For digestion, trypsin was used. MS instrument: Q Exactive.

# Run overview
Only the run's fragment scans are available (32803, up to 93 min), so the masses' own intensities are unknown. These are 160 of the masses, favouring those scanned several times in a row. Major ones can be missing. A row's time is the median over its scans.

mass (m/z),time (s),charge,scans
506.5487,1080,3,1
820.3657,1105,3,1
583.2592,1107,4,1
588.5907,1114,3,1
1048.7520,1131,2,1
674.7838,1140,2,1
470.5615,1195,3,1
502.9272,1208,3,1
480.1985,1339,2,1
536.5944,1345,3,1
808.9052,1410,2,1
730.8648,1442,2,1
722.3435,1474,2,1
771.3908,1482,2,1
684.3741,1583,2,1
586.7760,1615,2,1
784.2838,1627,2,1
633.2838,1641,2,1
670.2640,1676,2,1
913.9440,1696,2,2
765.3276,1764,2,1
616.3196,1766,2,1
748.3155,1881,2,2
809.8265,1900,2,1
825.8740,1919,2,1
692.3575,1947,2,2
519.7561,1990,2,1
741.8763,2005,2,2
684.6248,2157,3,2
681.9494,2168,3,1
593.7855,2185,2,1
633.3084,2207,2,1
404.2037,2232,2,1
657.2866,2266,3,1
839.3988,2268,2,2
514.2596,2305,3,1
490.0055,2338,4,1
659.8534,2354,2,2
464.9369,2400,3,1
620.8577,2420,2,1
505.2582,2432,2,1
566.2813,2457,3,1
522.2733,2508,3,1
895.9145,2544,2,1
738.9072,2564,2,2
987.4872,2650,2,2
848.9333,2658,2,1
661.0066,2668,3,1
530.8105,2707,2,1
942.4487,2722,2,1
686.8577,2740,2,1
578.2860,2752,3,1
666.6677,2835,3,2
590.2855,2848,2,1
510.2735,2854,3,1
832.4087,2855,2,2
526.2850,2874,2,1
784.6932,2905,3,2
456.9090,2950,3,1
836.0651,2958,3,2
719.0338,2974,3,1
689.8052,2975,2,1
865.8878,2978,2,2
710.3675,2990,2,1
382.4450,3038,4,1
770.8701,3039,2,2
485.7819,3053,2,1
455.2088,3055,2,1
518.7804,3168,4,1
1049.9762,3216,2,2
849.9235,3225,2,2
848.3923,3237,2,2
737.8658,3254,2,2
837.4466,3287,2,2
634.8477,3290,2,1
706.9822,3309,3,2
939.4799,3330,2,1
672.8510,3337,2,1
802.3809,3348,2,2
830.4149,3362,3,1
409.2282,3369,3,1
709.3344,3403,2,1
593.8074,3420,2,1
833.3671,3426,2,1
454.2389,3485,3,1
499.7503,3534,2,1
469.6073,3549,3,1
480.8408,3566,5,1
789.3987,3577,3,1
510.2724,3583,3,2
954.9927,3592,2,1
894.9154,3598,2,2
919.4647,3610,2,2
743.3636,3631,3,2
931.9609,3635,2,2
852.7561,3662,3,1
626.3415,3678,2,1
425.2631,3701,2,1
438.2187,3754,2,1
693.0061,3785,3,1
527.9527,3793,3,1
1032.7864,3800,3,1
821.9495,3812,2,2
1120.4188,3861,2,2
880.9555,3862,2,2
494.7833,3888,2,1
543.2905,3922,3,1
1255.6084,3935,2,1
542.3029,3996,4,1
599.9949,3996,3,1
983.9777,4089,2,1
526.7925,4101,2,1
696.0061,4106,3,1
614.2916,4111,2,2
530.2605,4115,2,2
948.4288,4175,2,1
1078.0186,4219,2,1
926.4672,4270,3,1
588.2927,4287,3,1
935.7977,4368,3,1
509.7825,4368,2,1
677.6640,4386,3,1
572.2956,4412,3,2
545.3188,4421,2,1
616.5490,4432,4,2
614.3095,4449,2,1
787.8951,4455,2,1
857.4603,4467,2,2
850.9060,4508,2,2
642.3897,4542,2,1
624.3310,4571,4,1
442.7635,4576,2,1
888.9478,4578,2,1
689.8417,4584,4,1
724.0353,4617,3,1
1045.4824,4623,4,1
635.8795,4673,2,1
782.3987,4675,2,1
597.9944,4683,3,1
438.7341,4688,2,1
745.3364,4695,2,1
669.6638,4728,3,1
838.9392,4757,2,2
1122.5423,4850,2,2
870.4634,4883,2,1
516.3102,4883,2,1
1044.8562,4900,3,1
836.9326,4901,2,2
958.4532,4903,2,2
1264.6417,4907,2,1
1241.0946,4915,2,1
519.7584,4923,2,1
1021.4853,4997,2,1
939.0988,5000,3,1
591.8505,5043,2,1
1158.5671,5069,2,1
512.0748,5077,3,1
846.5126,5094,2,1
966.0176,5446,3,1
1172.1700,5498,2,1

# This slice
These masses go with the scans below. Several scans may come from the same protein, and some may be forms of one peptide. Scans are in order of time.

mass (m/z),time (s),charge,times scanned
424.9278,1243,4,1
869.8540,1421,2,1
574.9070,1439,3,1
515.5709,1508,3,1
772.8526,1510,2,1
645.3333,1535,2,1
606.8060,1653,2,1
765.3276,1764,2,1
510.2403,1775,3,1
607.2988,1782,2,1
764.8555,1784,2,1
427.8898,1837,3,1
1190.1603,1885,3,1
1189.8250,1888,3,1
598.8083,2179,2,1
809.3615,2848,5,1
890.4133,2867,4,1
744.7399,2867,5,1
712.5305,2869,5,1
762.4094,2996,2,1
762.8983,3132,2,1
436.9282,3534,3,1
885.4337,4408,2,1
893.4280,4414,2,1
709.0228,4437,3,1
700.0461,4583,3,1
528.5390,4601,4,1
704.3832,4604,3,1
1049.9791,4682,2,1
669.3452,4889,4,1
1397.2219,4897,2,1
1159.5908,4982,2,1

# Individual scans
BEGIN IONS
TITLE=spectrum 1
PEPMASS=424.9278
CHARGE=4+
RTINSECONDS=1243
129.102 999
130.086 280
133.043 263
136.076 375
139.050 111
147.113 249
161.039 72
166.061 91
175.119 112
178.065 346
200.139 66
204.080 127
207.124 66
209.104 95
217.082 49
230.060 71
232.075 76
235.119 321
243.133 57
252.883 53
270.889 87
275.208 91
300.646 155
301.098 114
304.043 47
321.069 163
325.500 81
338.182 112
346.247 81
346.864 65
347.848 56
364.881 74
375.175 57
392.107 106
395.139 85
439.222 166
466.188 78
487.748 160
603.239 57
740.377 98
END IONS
Candidate: unknown

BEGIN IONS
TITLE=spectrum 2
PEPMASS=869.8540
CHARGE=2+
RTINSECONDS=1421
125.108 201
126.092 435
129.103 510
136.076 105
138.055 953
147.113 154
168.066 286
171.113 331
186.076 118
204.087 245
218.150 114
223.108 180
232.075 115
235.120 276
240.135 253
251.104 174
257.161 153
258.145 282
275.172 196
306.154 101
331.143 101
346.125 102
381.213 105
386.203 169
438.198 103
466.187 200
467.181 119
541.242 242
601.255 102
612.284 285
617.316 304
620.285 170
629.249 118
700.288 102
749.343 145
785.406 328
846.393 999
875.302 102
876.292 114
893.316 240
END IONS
Candidate: [+42.0106]-KC[+57.0215]C[+57.0215]ATDDPHAC[+57.0215]YAK, probability 85%
Peaks accounted for:
147.113  y1
218.150  y2
381.213  y3
541.242  y4
612.284  y5
749.343  y6
846.393  y7
171.113  b1
331.143  b2
893.316  b7
129.103  y1-H2O
875.302  b7-H2O
876.292  b7-NH3
306.154  internal PHA
466.187  internal PHAC[+57.0215]
629.249  internal PHAC[+57.0215]Y
700.288  internal PHAC[+57.0215]YA
136.076  immonium Y

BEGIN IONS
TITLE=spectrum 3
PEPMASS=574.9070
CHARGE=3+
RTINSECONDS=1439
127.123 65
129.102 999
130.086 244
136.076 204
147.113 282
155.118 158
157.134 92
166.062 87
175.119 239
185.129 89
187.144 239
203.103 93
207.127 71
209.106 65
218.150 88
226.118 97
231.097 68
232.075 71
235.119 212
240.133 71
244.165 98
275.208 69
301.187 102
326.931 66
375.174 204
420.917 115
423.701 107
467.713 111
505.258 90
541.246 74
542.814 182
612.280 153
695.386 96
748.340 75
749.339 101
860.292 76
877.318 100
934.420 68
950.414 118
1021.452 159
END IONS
Relative to scan 2, the neutral mass is about 15.99 Da lighter. Recurring here: scan 2's y1, y2, y4, y5 and y6. Shifted by that mass: that scan's b1 to 155.118, b7 to 877.318.
Candidate: [+26.0157]-KC[+57.0215]C[+57.0215]ATDDPHAC[+57.0215]YAK, probability 90%
Peaks accounted for:
147.113  y1
218.150  y2
541.246  y4
612.280  y5
749.339  y6
375.174  y6^2
423.701  y7^2
155.118  b1
877.318  b7
129.102  y1-H2O
130.086  y1-NH3
860.292  b7-NH3
127.123  a1
136.076  immonium Y

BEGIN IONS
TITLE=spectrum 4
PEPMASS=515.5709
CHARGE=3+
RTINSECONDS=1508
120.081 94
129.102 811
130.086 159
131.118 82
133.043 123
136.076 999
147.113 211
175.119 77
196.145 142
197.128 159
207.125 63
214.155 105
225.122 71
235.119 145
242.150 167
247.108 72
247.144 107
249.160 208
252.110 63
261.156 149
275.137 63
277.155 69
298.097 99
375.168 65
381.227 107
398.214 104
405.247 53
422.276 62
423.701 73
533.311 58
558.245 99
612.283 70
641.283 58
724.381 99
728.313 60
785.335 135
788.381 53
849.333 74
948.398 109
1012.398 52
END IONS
Candidate: KYLQYGSM[+15.9949]C[+57.0215]HNK, probability 99%
Peaks accounted for:
147.113  y1
261.156  y2
398.214  y3
558.245  y4
849.333  y7
1012.398  y8
405.247  b3
533.311  b4
129.102  y1-H2O
130.086  y1-NH3
641.283  y5-CH4SO
728.313  y6-CH4SO
785.335  y7-CH4SO
948.398  y8-CH4SO
275.137  b2-NH3
133.043  immonium C(cam)
136.076  immonium Y

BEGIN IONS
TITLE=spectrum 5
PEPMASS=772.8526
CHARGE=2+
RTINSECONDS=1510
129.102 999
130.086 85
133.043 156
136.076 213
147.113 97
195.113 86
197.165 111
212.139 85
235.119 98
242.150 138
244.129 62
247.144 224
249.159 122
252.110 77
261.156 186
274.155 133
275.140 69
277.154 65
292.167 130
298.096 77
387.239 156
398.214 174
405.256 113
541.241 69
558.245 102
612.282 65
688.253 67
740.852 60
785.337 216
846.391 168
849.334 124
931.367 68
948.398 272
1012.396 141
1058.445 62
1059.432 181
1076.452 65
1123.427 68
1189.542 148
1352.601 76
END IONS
Same neutral mass as scan 4, at another charge and at about the same time. Recurring here: that scan's y1, y2, y3, y4, y7 and y8.
Candidate: KYLQYGSM[+15.9949]C[+57.0215]HNK, probability 99%
Peaks accounted for:
147.113  y1
261.156  y2
398.214  y3
558.245  y4
849.334  y7
1012.396  y8
292.167  b2
129.102  y1-H2O
130.086  y1-NH3
244.129  y2-NH3
688.253  y5-NH3
785.337  y7-CH4SO
948.398  y8-CH4SO
1076.452  y9-CH4SO
1123.427  y9-NH3
1189.542  y10-CH4SO
1352.601  y11-CH4SO
274.155  b2-H2O
275.140  b2-NH3
387.239  b3-H2O
740.852  precursor-CH4SO^2
133.043  immonium C(cam)
136.076  immonium Y

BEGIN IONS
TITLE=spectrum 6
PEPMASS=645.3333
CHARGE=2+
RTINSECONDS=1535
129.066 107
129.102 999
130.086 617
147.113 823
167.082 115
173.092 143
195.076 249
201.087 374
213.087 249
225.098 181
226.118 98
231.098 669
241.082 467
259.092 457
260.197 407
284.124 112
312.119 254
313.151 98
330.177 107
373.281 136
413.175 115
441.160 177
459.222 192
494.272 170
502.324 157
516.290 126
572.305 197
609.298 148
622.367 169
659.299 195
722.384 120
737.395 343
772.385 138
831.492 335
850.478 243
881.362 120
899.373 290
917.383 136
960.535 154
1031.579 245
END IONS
Candidate: ISTNGDAEEILK, probability 90%
Peaks accounted for:
147.113  y1
260.197  y2
373.281  y3
502.324  y4
659.299  b7
917.383  b9
129.102  y1-H2O
130.086  y1-NH3
899.373  b9-H2O

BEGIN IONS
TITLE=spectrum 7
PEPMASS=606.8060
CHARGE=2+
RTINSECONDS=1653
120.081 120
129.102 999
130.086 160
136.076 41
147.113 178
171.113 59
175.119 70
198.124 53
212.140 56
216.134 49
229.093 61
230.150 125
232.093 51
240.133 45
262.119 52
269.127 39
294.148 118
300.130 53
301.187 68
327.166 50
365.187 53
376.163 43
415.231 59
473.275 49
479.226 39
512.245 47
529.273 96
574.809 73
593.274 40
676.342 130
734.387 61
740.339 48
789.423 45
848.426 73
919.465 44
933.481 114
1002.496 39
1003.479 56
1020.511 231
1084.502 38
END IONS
Candidate: KSGSLFNNAM[+15.9949]K, probability 99%
Peaks accounted for:
147.113  y1
294.148  y2
365.187  y3
479.226  y4
593.274  y5
740.339  y6
1084.502  y10
216.134  b2
473.275  b5
734.387  b7
848.426  b8
919.465  b9
129.102  y1-H2O
130.086  y1-NH3
230.150  y2-CH4SO
301.187  y3-CH4SO
415.231  y4-CH4SO
529.273  y5-CH4SO
676.342  y6-CH4SO
789.423  y7-CH4SO
933.481  y9-CH4SO
1020.511  y10-CH4SO
198.124  b2-H2O
1002.496  b10-CH4SO
574.809  precursor-CH4SO^2
232.093  internal SGS
300.130  internal NNA
376.163  internal FNN
120.081  immonium F

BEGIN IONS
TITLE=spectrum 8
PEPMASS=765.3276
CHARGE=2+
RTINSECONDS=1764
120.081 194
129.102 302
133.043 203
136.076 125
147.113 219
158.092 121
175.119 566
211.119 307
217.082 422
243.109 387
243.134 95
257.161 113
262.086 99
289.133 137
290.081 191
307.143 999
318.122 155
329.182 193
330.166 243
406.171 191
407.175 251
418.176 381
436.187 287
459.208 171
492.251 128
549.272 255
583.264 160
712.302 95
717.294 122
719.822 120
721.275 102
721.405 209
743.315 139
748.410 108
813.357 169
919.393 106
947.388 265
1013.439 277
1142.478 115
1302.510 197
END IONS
Candidate: ARC[+57.0215]EAETEFTC[+57.0215]R, probability 99%
Peaks accounted for:
175.119  y1
583.264  y4
712.302  y5
813.357  y6
407.175  y6^2
1013.439  y8
1142.478  y9
1302.510  y10
717.294  b6
947.388  b8
158.092  y1-NH3
318.122  y2-NH3
211.119  b2-NH3
919.393  a8
120.081  immonium F
133.043  immonium C(cam)

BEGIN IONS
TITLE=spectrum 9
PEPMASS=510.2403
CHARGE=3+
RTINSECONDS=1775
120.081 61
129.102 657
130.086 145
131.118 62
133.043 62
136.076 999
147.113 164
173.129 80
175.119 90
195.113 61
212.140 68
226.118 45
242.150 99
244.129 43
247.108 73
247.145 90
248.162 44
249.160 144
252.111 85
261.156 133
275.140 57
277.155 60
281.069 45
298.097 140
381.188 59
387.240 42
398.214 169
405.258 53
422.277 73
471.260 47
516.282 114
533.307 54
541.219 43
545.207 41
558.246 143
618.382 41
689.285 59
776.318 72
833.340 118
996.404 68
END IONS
Relative to scan 5, this peptide measures about 15.99 Da lighter. The peaks in common include scan 5's y1, y2, y3 and y4. Moved by the same mass: that scan's y7 to 833.340, y8 to 996.404.
Candidate: KYLQYGSMC[+57.0215]HNK, probability 99%
Peaks accounted for:
147.113  y1
261.156  y2
398.214  y3
558.246  y4
689.285  y5
776.318  y6
833.340  y7
996.404  y8
533.307  b4
129.102  y1-H2O
130.086  y1-NH3
244.129  y2-NH3
381.188  y3-NH3
541.219  y4-NH3
275.140  b2-NH3
387.240  b3-H2O
516.282  b4-NH3
242.150  internal LQ
249.160  internal YL-CO
252.111  internal HN
277.155  internal YL
298.097  internal C[+57.0215]H
133.043  immonium C(cam)
136.076  immonium Y

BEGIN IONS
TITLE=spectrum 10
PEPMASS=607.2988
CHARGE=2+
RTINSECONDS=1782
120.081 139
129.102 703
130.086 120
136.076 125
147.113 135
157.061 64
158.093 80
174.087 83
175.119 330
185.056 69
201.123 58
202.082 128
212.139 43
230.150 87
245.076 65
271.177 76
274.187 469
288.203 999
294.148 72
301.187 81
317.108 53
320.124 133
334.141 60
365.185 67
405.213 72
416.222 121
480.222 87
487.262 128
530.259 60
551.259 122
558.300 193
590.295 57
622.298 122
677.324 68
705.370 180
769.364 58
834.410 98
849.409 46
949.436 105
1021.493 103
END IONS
Candidate: KSGSLFNN[+0.9840]AM[+15.9949]K, probability 45%; else KSGSLFN[+0.9840]NAM[+15.9949]K, probability 15%
The peaks do not settle the modification site.
Peaks accounted for (best match):
147.113  y1
294.148  y2
365.185  y3
849.409  b8
129.102  y1-H2O
130.086  y1-NH3
230.150  y2-CH4SO
301.187  y3-CH4SO
530.259  y5-CH4SO
677.324  y6-CH4SO
1021.493  y10-CH4SO
120.081  immonium F

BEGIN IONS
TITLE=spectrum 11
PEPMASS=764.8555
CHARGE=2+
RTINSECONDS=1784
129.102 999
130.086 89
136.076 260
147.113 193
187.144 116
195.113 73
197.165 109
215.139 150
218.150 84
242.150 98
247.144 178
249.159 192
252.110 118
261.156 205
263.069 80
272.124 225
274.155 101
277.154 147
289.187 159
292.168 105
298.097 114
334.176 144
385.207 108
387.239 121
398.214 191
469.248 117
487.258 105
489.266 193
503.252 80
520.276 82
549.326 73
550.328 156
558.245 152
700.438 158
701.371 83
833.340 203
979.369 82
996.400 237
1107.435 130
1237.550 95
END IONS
The same neutral mass as scan 9, in a different charge state and at about the same time. Shared peaks include that scan's y1, y2, y3, y4, y7 and y8.
Candidate: KYLQYGSMC[+57.0215]HNK, probability 99%
Peaks accounted for:
147.113  y1
261.156  y2
398.214  y3
558.245  y4
833.340  y7
996.400  y8
1237.550  y10
292.168  b2
129.102  y1-H2O
130.086  y1-NH3
979.369  y8-NH3
1107.435  y9-NH3
274.155  b2-H2O
387.239  b3-H2O
136.076  immonium Y

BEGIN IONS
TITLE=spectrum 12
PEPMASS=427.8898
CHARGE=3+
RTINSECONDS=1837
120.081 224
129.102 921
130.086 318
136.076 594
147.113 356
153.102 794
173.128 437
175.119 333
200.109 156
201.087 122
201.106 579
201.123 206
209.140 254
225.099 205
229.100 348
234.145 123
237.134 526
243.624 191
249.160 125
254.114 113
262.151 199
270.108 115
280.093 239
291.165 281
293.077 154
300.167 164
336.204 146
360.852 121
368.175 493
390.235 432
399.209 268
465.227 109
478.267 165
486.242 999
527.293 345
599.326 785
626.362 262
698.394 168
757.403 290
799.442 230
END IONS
Candidate: NPDGVTVISHSR, probability 99%
Peaks accounted for:
175.119  y1
262.151  y2
399.209  y3
200.109  y3^2
486.242  y4
243.624  y4^2
599.326  y5
300.167  y5^2
698.394  y6
799.442  y7
478.267  y9^2
270.108  internal PDG

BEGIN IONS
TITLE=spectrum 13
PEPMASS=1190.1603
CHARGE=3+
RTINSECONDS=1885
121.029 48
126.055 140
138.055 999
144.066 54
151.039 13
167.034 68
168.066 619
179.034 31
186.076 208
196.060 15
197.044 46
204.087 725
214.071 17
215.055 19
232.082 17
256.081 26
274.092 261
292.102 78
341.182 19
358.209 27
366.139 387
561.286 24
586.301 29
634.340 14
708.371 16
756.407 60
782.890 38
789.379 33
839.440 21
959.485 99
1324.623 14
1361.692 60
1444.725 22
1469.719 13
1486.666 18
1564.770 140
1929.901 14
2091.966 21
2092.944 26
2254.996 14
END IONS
Candidate: no reliable match

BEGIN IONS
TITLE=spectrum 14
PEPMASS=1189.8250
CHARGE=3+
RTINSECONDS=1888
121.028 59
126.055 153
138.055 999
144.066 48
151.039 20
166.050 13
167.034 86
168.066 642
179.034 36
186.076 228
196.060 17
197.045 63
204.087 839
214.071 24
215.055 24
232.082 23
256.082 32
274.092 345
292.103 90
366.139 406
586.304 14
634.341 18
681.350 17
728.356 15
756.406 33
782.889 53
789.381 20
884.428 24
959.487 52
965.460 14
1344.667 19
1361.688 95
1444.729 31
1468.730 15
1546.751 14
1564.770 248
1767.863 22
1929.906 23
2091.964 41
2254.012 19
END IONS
Candidate: unassigned

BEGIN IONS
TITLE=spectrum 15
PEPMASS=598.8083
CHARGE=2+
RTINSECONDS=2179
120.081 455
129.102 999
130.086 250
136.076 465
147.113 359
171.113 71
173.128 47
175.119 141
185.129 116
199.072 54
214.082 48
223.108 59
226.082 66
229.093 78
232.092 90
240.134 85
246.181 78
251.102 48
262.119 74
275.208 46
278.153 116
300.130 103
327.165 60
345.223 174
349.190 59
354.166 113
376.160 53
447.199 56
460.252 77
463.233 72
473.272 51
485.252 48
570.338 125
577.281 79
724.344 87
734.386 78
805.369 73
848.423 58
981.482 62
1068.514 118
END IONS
Against scan 7, this peptide measures about 16.00 Da lighter. Recurring here: that scan's b5, b7, b8 and y1. Moved by the same mass: that scan's y2 to 278.153, y3 to 349.190, y4 to 463.233, y5 to 577.281, y6 to 724.344.
Candidate: KSGSLFNNAMK, probability 99%
Peaks accounted for:
147.113  y1
278.153  y2
349.190  y3
463.233  y4
577.281  y5
724.344  y6
981.482  y9
1068.514  y10
473.272  b5
734.386  b7
848.423  b8
129.102  y1-H2O
130.086  y1-NH3
354.166  y6-NH3^2
214.082  internal SGS-H2O
232.092  internal SGS
300.130  internal NNA
376.160  internal FNN
447.199  internal FNNA
120.081  immonium F

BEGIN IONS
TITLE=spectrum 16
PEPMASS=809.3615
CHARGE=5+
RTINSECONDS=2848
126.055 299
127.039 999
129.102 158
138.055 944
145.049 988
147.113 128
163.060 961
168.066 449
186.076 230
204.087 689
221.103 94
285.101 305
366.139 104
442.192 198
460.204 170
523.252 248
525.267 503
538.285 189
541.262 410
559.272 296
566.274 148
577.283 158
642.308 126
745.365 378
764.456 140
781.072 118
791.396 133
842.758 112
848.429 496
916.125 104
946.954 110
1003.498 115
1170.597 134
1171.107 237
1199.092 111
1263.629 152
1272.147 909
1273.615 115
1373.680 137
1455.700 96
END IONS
Candidate: none found

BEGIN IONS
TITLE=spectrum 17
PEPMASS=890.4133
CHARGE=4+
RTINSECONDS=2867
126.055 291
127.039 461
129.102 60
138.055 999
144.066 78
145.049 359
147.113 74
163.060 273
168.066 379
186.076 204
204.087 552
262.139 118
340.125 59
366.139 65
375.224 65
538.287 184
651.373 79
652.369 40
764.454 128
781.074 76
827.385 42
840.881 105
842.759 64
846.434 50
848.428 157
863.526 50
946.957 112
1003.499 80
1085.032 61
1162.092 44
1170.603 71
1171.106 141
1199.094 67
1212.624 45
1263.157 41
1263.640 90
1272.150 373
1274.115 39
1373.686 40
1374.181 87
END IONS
Candidate: SDHVN[+1216.4229]RTEVSTNHVLIYLDK with an M+2 precursor, probability 90%
Peaks accounted for:
147.113  y1
262.139  y2
375.224  y3
538.287  y4
651.373  y5
764.454  y6
863.526  y7
340.125  b3
129.102  y1-H2O
138.055  HexNAc fragment oxonium
144.066  HexNAc fragment oxonium
168.066  HexNAc-2H2O oxonium
186.076  HexNAc-H2O oxonium
204.087  HexNAc oxonium
366.139  HexHexNAc oxonium
848.428  Y1^3
1170.603  Y0^2
1272.150  Y1^2
1373.686  Y2^2
1171.106  Y0^2+i
1374.181  Y2^2+i

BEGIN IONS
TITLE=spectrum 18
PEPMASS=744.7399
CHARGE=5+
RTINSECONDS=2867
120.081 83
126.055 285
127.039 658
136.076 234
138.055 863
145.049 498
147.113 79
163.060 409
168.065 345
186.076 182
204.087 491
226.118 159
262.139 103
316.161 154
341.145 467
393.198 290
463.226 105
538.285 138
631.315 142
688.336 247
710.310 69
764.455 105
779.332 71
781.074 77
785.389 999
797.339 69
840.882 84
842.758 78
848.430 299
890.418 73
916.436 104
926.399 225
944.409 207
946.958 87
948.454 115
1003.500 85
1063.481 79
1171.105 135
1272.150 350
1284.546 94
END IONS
Candidate: unidentified

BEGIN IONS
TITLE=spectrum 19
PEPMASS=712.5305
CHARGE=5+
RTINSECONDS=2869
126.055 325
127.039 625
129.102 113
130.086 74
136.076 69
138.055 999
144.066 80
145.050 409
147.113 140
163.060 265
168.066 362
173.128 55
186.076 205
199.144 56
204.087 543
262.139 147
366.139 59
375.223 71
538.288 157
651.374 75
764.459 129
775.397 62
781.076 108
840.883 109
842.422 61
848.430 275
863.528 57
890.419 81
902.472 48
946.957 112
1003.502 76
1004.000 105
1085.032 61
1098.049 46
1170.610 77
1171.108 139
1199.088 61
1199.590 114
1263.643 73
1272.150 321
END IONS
Candidate: SDHVN[+1216.4229]RTEVSTNHVLIYLDK with an M+2 precursor, probability 90%
Peaks accounted for:
147.113  y1
262.139  y2
375.223  y3
538.288  y4
651.374  y5
764.459  y6
863.528  y7
129.102  y1-H2O
130.086  y1-NH3
138.055  HexNAc fragment oxonium
144.066  HexNAc fragment oxonium
168.066  HexNAc-2H2O oxonium
186.076  HexNAc-H2O oxonium
204.087  HexNAc oxonium
366.139  HexHexNAc oxonium
848.430  Y1^3
1170.610  Y0^2
1272.150  Y1^2
136.076  immonium Y
1171.108  Y0^2+i

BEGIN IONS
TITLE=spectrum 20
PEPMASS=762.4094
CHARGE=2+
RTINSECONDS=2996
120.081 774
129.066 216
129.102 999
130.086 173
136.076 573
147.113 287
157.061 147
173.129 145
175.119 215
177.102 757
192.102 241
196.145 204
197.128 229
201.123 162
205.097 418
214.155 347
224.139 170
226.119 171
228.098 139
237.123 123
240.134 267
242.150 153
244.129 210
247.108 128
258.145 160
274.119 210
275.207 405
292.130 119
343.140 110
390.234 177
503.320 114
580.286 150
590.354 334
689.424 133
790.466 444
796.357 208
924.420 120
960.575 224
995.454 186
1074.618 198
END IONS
Candidate: GFSSANGITVSLDKK, probability 99%
Peaks accounted for:
147.113  y1
275.207  y2
390.234  y3
503.320  y4
590.354  y5
689.424  y6
790.466  y7
960.575  y9
1074.618  y10
205.097  b2
292.130  b3
129.102  y1-H2O
130.086  y1-NH3
274.119  b3-H2O
177.102  a2
173.129  internal TV-CO
201.123  internal TV
244.129  internal DK
120.081  immonium F
Probable second peptide in the scan: QIIISSEKENFAQSEYNQR, charge 3, m/z 762.04; its peaks: y1 175.119, b2 242.150, y4 580.286, y6 796.357, y7 924.420, y8 995.454

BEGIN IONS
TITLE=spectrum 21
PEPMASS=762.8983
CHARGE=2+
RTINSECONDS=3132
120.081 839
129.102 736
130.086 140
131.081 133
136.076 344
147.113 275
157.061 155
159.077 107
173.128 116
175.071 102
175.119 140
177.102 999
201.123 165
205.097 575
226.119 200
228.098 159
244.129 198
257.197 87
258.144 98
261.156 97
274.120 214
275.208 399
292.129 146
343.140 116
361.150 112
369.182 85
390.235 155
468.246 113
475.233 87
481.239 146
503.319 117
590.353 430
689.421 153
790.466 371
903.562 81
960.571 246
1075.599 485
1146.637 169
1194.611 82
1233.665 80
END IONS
Against scan 20, this peptide measures about 0.98 Da heavier. Recurring here: that scan's y1, y2, y3, y4, y5, y6, y7 and y9. Shifted by that mass: that scan's y10 to 1075.599.
Candidate: GFSSAN[+0.9840]GITVSLDKK, probability 99%
Peaks accounted for:
147.113  y1
275.208  y2
390.235  y3
503.319  y4
590.353  y5
689.421  y6
790.466  y7
960.571  y9
1075.599  y10
1146.637  y11
1233.665  y12
205.097  b2
292.129  b3
129.102  y1-H2O
130.086  y1-NH3
257.197  y2-H2O
274.120  b3-H2O
361.150  b4-H2O
177.102  a2
131.081  internal SA-CO
157.061  internal SS-H2O
159.077  internal SA
173.128  internal TV-CO
175.071  internal SS
201.123  internal TV
244.129  internal DK
120.081  immonium F

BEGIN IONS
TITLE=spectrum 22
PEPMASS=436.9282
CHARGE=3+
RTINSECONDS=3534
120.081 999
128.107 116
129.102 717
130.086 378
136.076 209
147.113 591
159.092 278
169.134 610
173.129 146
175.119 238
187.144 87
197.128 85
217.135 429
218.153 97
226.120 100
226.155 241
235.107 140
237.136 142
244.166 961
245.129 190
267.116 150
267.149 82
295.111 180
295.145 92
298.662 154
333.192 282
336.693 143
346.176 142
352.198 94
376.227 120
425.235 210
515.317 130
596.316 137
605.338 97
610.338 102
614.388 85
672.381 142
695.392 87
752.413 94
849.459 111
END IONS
Candidate: VPFTLHVATVPK, probability 99%
Peaks accounted for:
147.113  y1
244.166  y2
515.317  y5
614.388  y6
376.227  y7^2
197.128  b2
695.392  b6
129.102  y1-H2O
130.086  y1-NH3
226.155  y2-H2O
169.134  a2
217.135  internal PF-CO
237.136  internal HV
245.129  internal PF
346.176  internal PFT
352.198  internal TLH
596.316  internal PFTLH
120.081  immonium F

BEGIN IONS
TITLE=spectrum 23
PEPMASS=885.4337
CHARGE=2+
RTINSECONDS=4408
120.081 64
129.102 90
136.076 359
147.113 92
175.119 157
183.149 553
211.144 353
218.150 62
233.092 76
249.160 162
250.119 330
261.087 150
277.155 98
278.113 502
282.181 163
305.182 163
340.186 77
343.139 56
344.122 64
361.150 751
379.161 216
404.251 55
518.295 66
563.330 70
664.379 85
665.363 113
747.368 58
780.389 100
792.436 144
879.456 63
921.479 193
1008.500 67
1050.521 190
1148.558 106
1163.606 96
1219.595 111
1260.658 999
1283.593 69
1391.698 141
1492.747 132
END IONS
Candidate: NYTMPLEEQTGFAIR, probability 99%
Peaks accounted for:
175.119  y1
563.330  y5
664.379  y6
792.436  y7
921.479  y8
1050.521  y9
1163.606  y10
1260.658  y11
1391.698  y12
1492.747  y13
278.113  b2
379.161  b3
261.087  b2-NH3
361.150  b3-H2O
250.119  a2
183.149  internal PL-CO
211.144  internal PL
340.186  internal PLE
120.081  immonium F
136.076  immonium Y

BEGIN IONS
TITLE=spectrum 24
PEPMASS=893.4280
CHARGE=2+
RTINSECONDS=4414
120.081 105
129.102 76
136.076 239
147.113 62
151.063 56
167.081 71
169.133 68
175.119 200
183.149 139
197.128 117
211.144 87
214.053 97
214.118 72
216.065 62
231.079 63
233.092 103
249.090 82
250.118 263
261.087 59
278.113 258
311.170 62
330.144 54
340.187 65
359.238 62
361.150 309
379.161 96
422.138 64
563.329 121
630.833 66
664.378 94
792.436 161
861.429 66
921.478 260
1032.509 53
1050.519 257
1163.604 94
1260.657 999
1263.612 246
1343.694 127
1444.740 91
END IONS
Relative to scan 23, the neutral mass is about 15.99 Da heavier. Recurring here: scan 23's y1, y5, y6, y7, y8, y9, y10 and y11.
Candidate: NYTM[+15.9949]PLEEQTGFAIR, probability 99%
Peaks accounted for:
175.119  y1
359.238  y3
563.329  y5
664.378  y6
792.436  y7
921.478  y8
1050.519  y9
1163.604  y10
1260.657  y11
630.833  y11^2
278.113  b2
379.161  b3
1032.509  y9-H2O
1343.694  y12-CH4SO
1444.740  y13-CH4SO
261.087  b2-NH3
361.150  b3-H2O
250.118  a2
861.429  precursor-CH4SO^2
183.149  internal PL-CO
211.144  internal PL
231.079  internal TM[+15.9949]-H2O
249.090  internal TM[+15.9949]
340.187  internal PLE
120.081  immonium F
136.076  immonium Y

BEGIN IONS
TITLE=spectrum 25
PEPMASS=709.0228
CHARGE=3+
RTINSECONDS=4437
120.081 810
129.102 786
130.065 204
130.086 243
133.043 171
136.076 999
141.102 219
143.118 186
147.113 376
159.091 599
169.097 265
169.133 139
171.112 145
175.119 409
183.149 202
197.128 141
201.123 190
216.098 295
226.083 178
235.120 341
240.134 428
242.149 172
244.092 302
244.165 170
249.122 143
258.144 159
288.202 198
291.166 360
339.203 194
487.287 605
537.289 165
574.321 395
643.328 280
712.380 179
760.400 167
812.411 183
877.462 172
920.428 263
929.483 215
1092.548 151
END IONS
Candidate: NELPHPIQYIC[+57.0215]WSPVGSK, probability 99%
Peaks accounted for:
147.113  y1
291.166  y3
487.287  y5
574.321  y6
760.400  y7
920.428  y8
244.092  b2
929.483  b8
1092.548  b9
129.102  y1-H2O
130.086  y1-NH3
226.083  b2-H2O
216.098  a2
169.133  internal PV-CO
197.128  internal PV
235.120  internal PH
242.149  internal IQ
339.203  internal PIQ
133.043  immonium C(cam)
136.076  immonium Y
159.091  immonium W

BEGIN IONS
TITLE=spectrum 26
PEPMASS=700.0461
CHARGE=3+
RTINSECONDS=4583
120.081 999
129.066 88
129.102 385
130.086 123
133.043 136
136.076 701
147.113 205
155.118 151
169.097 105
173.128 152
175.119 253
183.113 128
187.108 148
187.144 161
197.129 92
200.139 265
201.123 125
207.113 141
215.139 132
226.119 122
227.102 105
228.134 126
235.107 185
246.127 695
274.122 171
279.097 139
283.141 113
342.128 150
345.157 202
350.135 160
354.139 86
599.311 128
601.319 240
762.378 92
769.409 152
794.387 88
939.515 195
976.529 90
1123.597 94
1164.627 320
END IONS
Candidate: VTFDRPFLFVIYSHEVK with an M+1 precursor, probability 90%
Peaks accounted for:
147.113  y1
599.311  y5
762.378  y6
201.123  b2
976.529  b8
1123.597  b9
129.102  y1-H2O
130.086  y1-NH3
183.113  b2-H2O
173.128  a2
354.139  internal SHE
120.081  immonium F
136.076  immonium Y

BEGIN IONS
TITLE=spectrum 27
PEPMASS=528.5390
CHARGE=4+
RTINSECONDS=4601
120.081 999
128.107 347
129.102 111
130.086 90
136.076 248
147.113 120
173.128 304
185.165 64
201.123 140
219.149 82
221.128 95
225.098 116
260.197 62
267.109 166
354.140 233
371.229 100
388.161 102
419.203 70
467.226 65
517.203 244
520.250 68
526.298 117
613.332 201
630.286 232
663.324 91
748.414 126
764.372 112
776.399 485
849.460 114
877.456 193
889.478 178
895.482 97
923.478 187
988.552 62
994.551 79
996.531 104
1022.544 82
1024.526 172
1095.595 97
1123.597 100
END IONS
Candidate: VTFDRPFLFVIYSHE[+14.0157]VK, probability 30%
Peaks accounted for:
147.113  y1
526.298  y4
613.332  y5
776.399  y6
889.478  y7
988.552  y8
201.123  b2
1123.597  b9
129.102  y1-H2O
130.086  y1-NH3
371.229  y3-H2O
173.128  a2
1095.595  a9
225.098  internal SH
388.161  internal YSH
419.203  internal FDR
467.226  internal SHE[+14.0157]V
520.250  internal TFDR
120.081  immonium F
136.076  immonium Y

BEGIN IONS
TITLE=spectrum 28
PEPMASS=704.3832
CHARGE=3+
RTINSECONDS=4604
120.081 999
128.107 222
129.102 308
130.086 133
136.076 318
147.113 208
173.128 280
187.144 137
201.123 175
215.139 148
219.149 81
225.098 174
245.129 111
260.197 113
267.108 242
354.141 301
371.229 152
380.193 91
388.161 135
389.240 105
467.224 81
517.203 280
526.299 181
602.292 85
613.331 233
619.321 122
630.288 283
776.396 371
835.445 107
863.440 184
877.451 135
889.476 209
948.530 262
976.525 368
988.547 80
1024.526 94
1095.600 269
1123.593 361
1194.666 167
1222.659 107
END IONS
Candidate: VTFDRPFLFVIYSHE[+14.0157]VK, probability 60%
Peaks accounted for:
147.113  y1
389.240  y3
526.299  y4
613.331  y5
776.396  y6
889.476  y7
988.547  y8
201.123  b2
619.321  b5
863.440  b7
976.525  b8
1123.593  b9
1222.659  b10
129.102  y1-H2O
130.086  y1-NH3
371.229  y3-H2O
602.292  b5-NH3
173.128  a2
835.445  a7
948.530  a8
1095.600  a9
1194.666  a10
225.098  internal SH
245.129  internal PF
380.193  internal HE[+14.0157]V
388.161  internal YSH
467.224  internal SHE[+14.0157]V
120.081  immonium F
136.076  immonium Y

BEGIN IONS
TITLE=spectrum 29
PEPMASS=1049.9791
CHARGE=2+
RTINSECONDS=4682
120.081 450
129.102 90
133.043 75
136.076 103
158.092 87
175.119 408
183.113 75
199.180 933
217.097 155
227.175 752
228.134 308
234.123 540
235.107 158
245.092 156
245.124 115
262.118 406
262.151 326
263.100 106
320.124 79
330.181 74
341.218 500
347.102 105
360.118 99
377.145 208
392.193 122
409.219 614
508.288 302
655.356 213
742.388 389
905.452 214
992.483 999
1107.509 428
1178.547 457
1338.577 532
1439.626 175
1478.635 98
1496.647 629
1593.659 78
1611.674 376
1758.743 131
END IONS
Candidate: LLNFDGTC[+57.0215]ADSYSFVFSR, probability 99%
Peaks accounted for:
175.119  y1
262.151  y2
409.219  y3
508.288  y4
655.356  y5
742.388  y6
905.452  y7
992.483  y8
1107.509  y9
1178.547  y10
1338.577  y11
1439.626  y12
1496.647  y13
1611.674  y14
1758.743  y15
227.175  b2
341.218  b3
158.092  y1-NH3
245.124  y2-NH3
392.193  y3-NH3
1478.635  y13-H2O
1593.659  y14-H2O
199.180  a2
217.097  internal SF-H2O
228.134  internal LN
234.123  internal NF-CO
235.107  internal SF
262.118  internal NF
263.100  internal FD
320.124  internal FDG
347.102  internal C[+57.0215]AD
377.145  internal NFD
120.081  immonium F
133.043  immonium C(cam)
136.076  immonium Y

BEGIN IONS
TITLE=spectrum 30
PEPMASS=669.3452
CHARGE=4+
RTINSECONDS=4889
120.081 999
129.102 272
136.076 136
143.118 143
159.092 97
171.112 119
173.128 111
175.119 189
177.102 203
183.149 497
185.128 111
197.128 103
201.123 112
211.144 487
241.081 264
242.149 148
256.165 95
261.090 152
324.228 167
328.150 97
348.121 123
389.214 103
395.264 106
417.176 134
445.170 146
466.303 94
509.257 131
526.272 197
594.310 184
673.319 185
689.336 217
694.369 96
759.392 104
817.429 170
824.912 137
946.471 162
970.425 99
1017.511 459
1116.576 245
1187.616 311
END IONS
Candidate: unidentified

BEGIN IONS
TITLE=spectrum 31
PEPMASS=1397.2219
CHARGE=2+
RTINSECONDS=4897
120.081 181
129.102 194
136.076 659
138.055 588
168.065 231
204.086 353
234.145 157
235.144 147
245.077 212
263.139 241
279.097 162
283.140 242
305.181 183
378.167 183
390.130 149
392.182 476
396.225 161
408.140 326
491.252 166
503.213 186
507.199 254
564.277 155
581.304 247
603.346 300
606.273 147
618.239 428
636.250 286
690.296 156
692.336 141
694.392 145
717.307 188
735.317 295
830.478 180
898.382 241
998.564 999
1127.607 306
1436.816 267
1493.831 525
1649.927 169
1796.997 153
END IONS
Candidate: EDYLDVYVFGVGPLVEPANINALASK, probability 99%
Peaks accounted for:
234.145  y2
305.181  y3
603.346  y6
830.478  y8
998.564  y10
1127.607  y11
1436.816  y14
1493.831  y15
1649.927  y17
1796.997  y18
245.077  b2
408.140  b3
636.250  b5
735.317  b6
898.382  b7
129.102  y1-H2O
390.130  b3-H2O
503.213  b4-H2O
618.239  b5-H2O
717.307  b6-H2O
235.144  internal VY-CO
263.139  internal VY
279.097  internal DY
283.140  internal PAN
378.167  internal DVY
392.182  internal DYL
396.225  internal PANI
491.252  internal YLDV
581.304  internal PANINA
120.081  immonium F
136.076  immonium Y

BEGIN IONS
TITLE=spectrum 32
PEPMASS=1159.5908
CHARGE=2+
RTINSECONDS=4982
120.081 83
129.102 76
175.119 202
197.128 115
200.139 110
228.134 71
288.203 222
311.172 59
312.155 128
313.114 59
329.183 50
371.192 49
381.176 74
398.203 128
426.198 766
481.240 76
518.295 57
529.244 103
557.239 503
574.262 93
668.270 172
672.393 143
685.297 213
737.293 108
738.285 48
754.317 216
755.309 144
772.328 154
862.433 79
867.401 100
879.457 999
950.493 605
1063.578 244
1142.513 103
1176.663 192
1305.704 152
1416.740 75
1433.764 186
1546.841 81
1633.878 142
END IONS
Candidate: [+26.0157]-IGDNMQSLQELLAPYTTELR, probability 90%
Peaks accounted for:
175.119  y1
288.203  y2
518.295  y4
879.457  y7
950.493  y8
1063.578  y9
1176.663  y10
1305.704  y11
1433.764  y12
1546.841  y13
1633.878  y14
197.128  b2
312.155  b3
426.198  b4
557.239  b5
685.297  b6
772.328  b7
1142.513  b10
862.433  y7-NH3
1416.740  y12-NH3
668.270  b6-NH3
754.317  b7-H2O
755.309  b7-NH3
867.401  b8-H2O
398.203  a4
529.244  a5
311.172  internal QSL-H2O
329.183  internal QSL
371.192  internal LQE

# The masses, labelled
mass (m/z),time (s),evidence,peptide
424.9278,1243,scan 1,unknown
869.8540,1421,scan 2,[+42.0106]-KC[+57.0215]C[+57.0215]ATDDPHAC[+57.0215]YAK
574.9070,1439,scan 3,[+26.0157]-KC[+57.0215]C[+57.0215]ATDDPHAC[+57.0215]YAK
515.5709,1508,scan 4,KYLQYGSM[+15.9949]C[+57.0215]HNK
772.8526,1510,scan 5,KYLQYGSM[+15.9949]C[+57.0215]HNK
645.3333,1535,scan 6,ISTNGDAEEILK
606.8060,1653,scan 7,KSGSLFNNAM[+15.9949]K
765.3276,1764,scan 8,ARC[+57.0215]EAETEFTC[+57.0215]R
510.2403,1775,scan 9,KYLQYGSMC[+57.0215]HNK
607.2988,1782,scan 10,KSGSLFNN[+0.9840]AM[+15.9949]K (only a guess)
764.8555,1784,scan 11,KYLQYGSMC[+57.0215]HNK
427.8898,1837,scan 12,NPDGVTVISHSR
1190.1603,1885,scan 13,unknown
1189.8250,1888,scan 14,unknown
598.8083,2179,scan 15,KSGSLFNNAMK
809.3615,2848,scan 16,unknown
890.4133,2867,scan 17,SDHVN[+1216.4229]RTEVSTNHVLIYLDK with an M+2 precursor
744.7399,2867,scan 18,unknown
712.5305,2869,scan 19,SDHVN[+1216.4229]RTEVSTNHVLIYLDK with an M+2 precursor
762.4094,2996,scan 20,GFSSANGITVSLDKK
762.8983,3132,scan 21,GFSSAN[+0.9840]GITVSLDKK
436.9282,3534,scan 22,VPFTLHVATVPK
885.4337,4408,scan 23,NYTMPLEEQTGFAIR
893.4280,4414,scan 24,NYTM[+15.9949]PLEEQTGFAIR
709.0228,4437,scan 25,NELPHPIQYIC[+57.0215]WSPVGSK
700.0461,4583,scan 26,VTFDRPFLFVIYSHEVK with an M+1 precursor
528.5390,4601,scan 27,VTFDRPFLFVIYSHE[+14.0157]VK (only a guess)
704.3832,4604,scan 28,VTFDRPFLFVIYSHE[+14.0157]VK (uncertain)
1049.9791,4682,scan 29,LLNFDGTC[+57.0215]ADSYSFVFSR
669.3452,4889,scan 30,unknown
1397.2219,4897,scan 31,EDYLDVYVFGVGPLVEPANINALASK
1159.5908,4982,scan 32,[+26.0157]-IGDNMQSLQELLAPYTTELR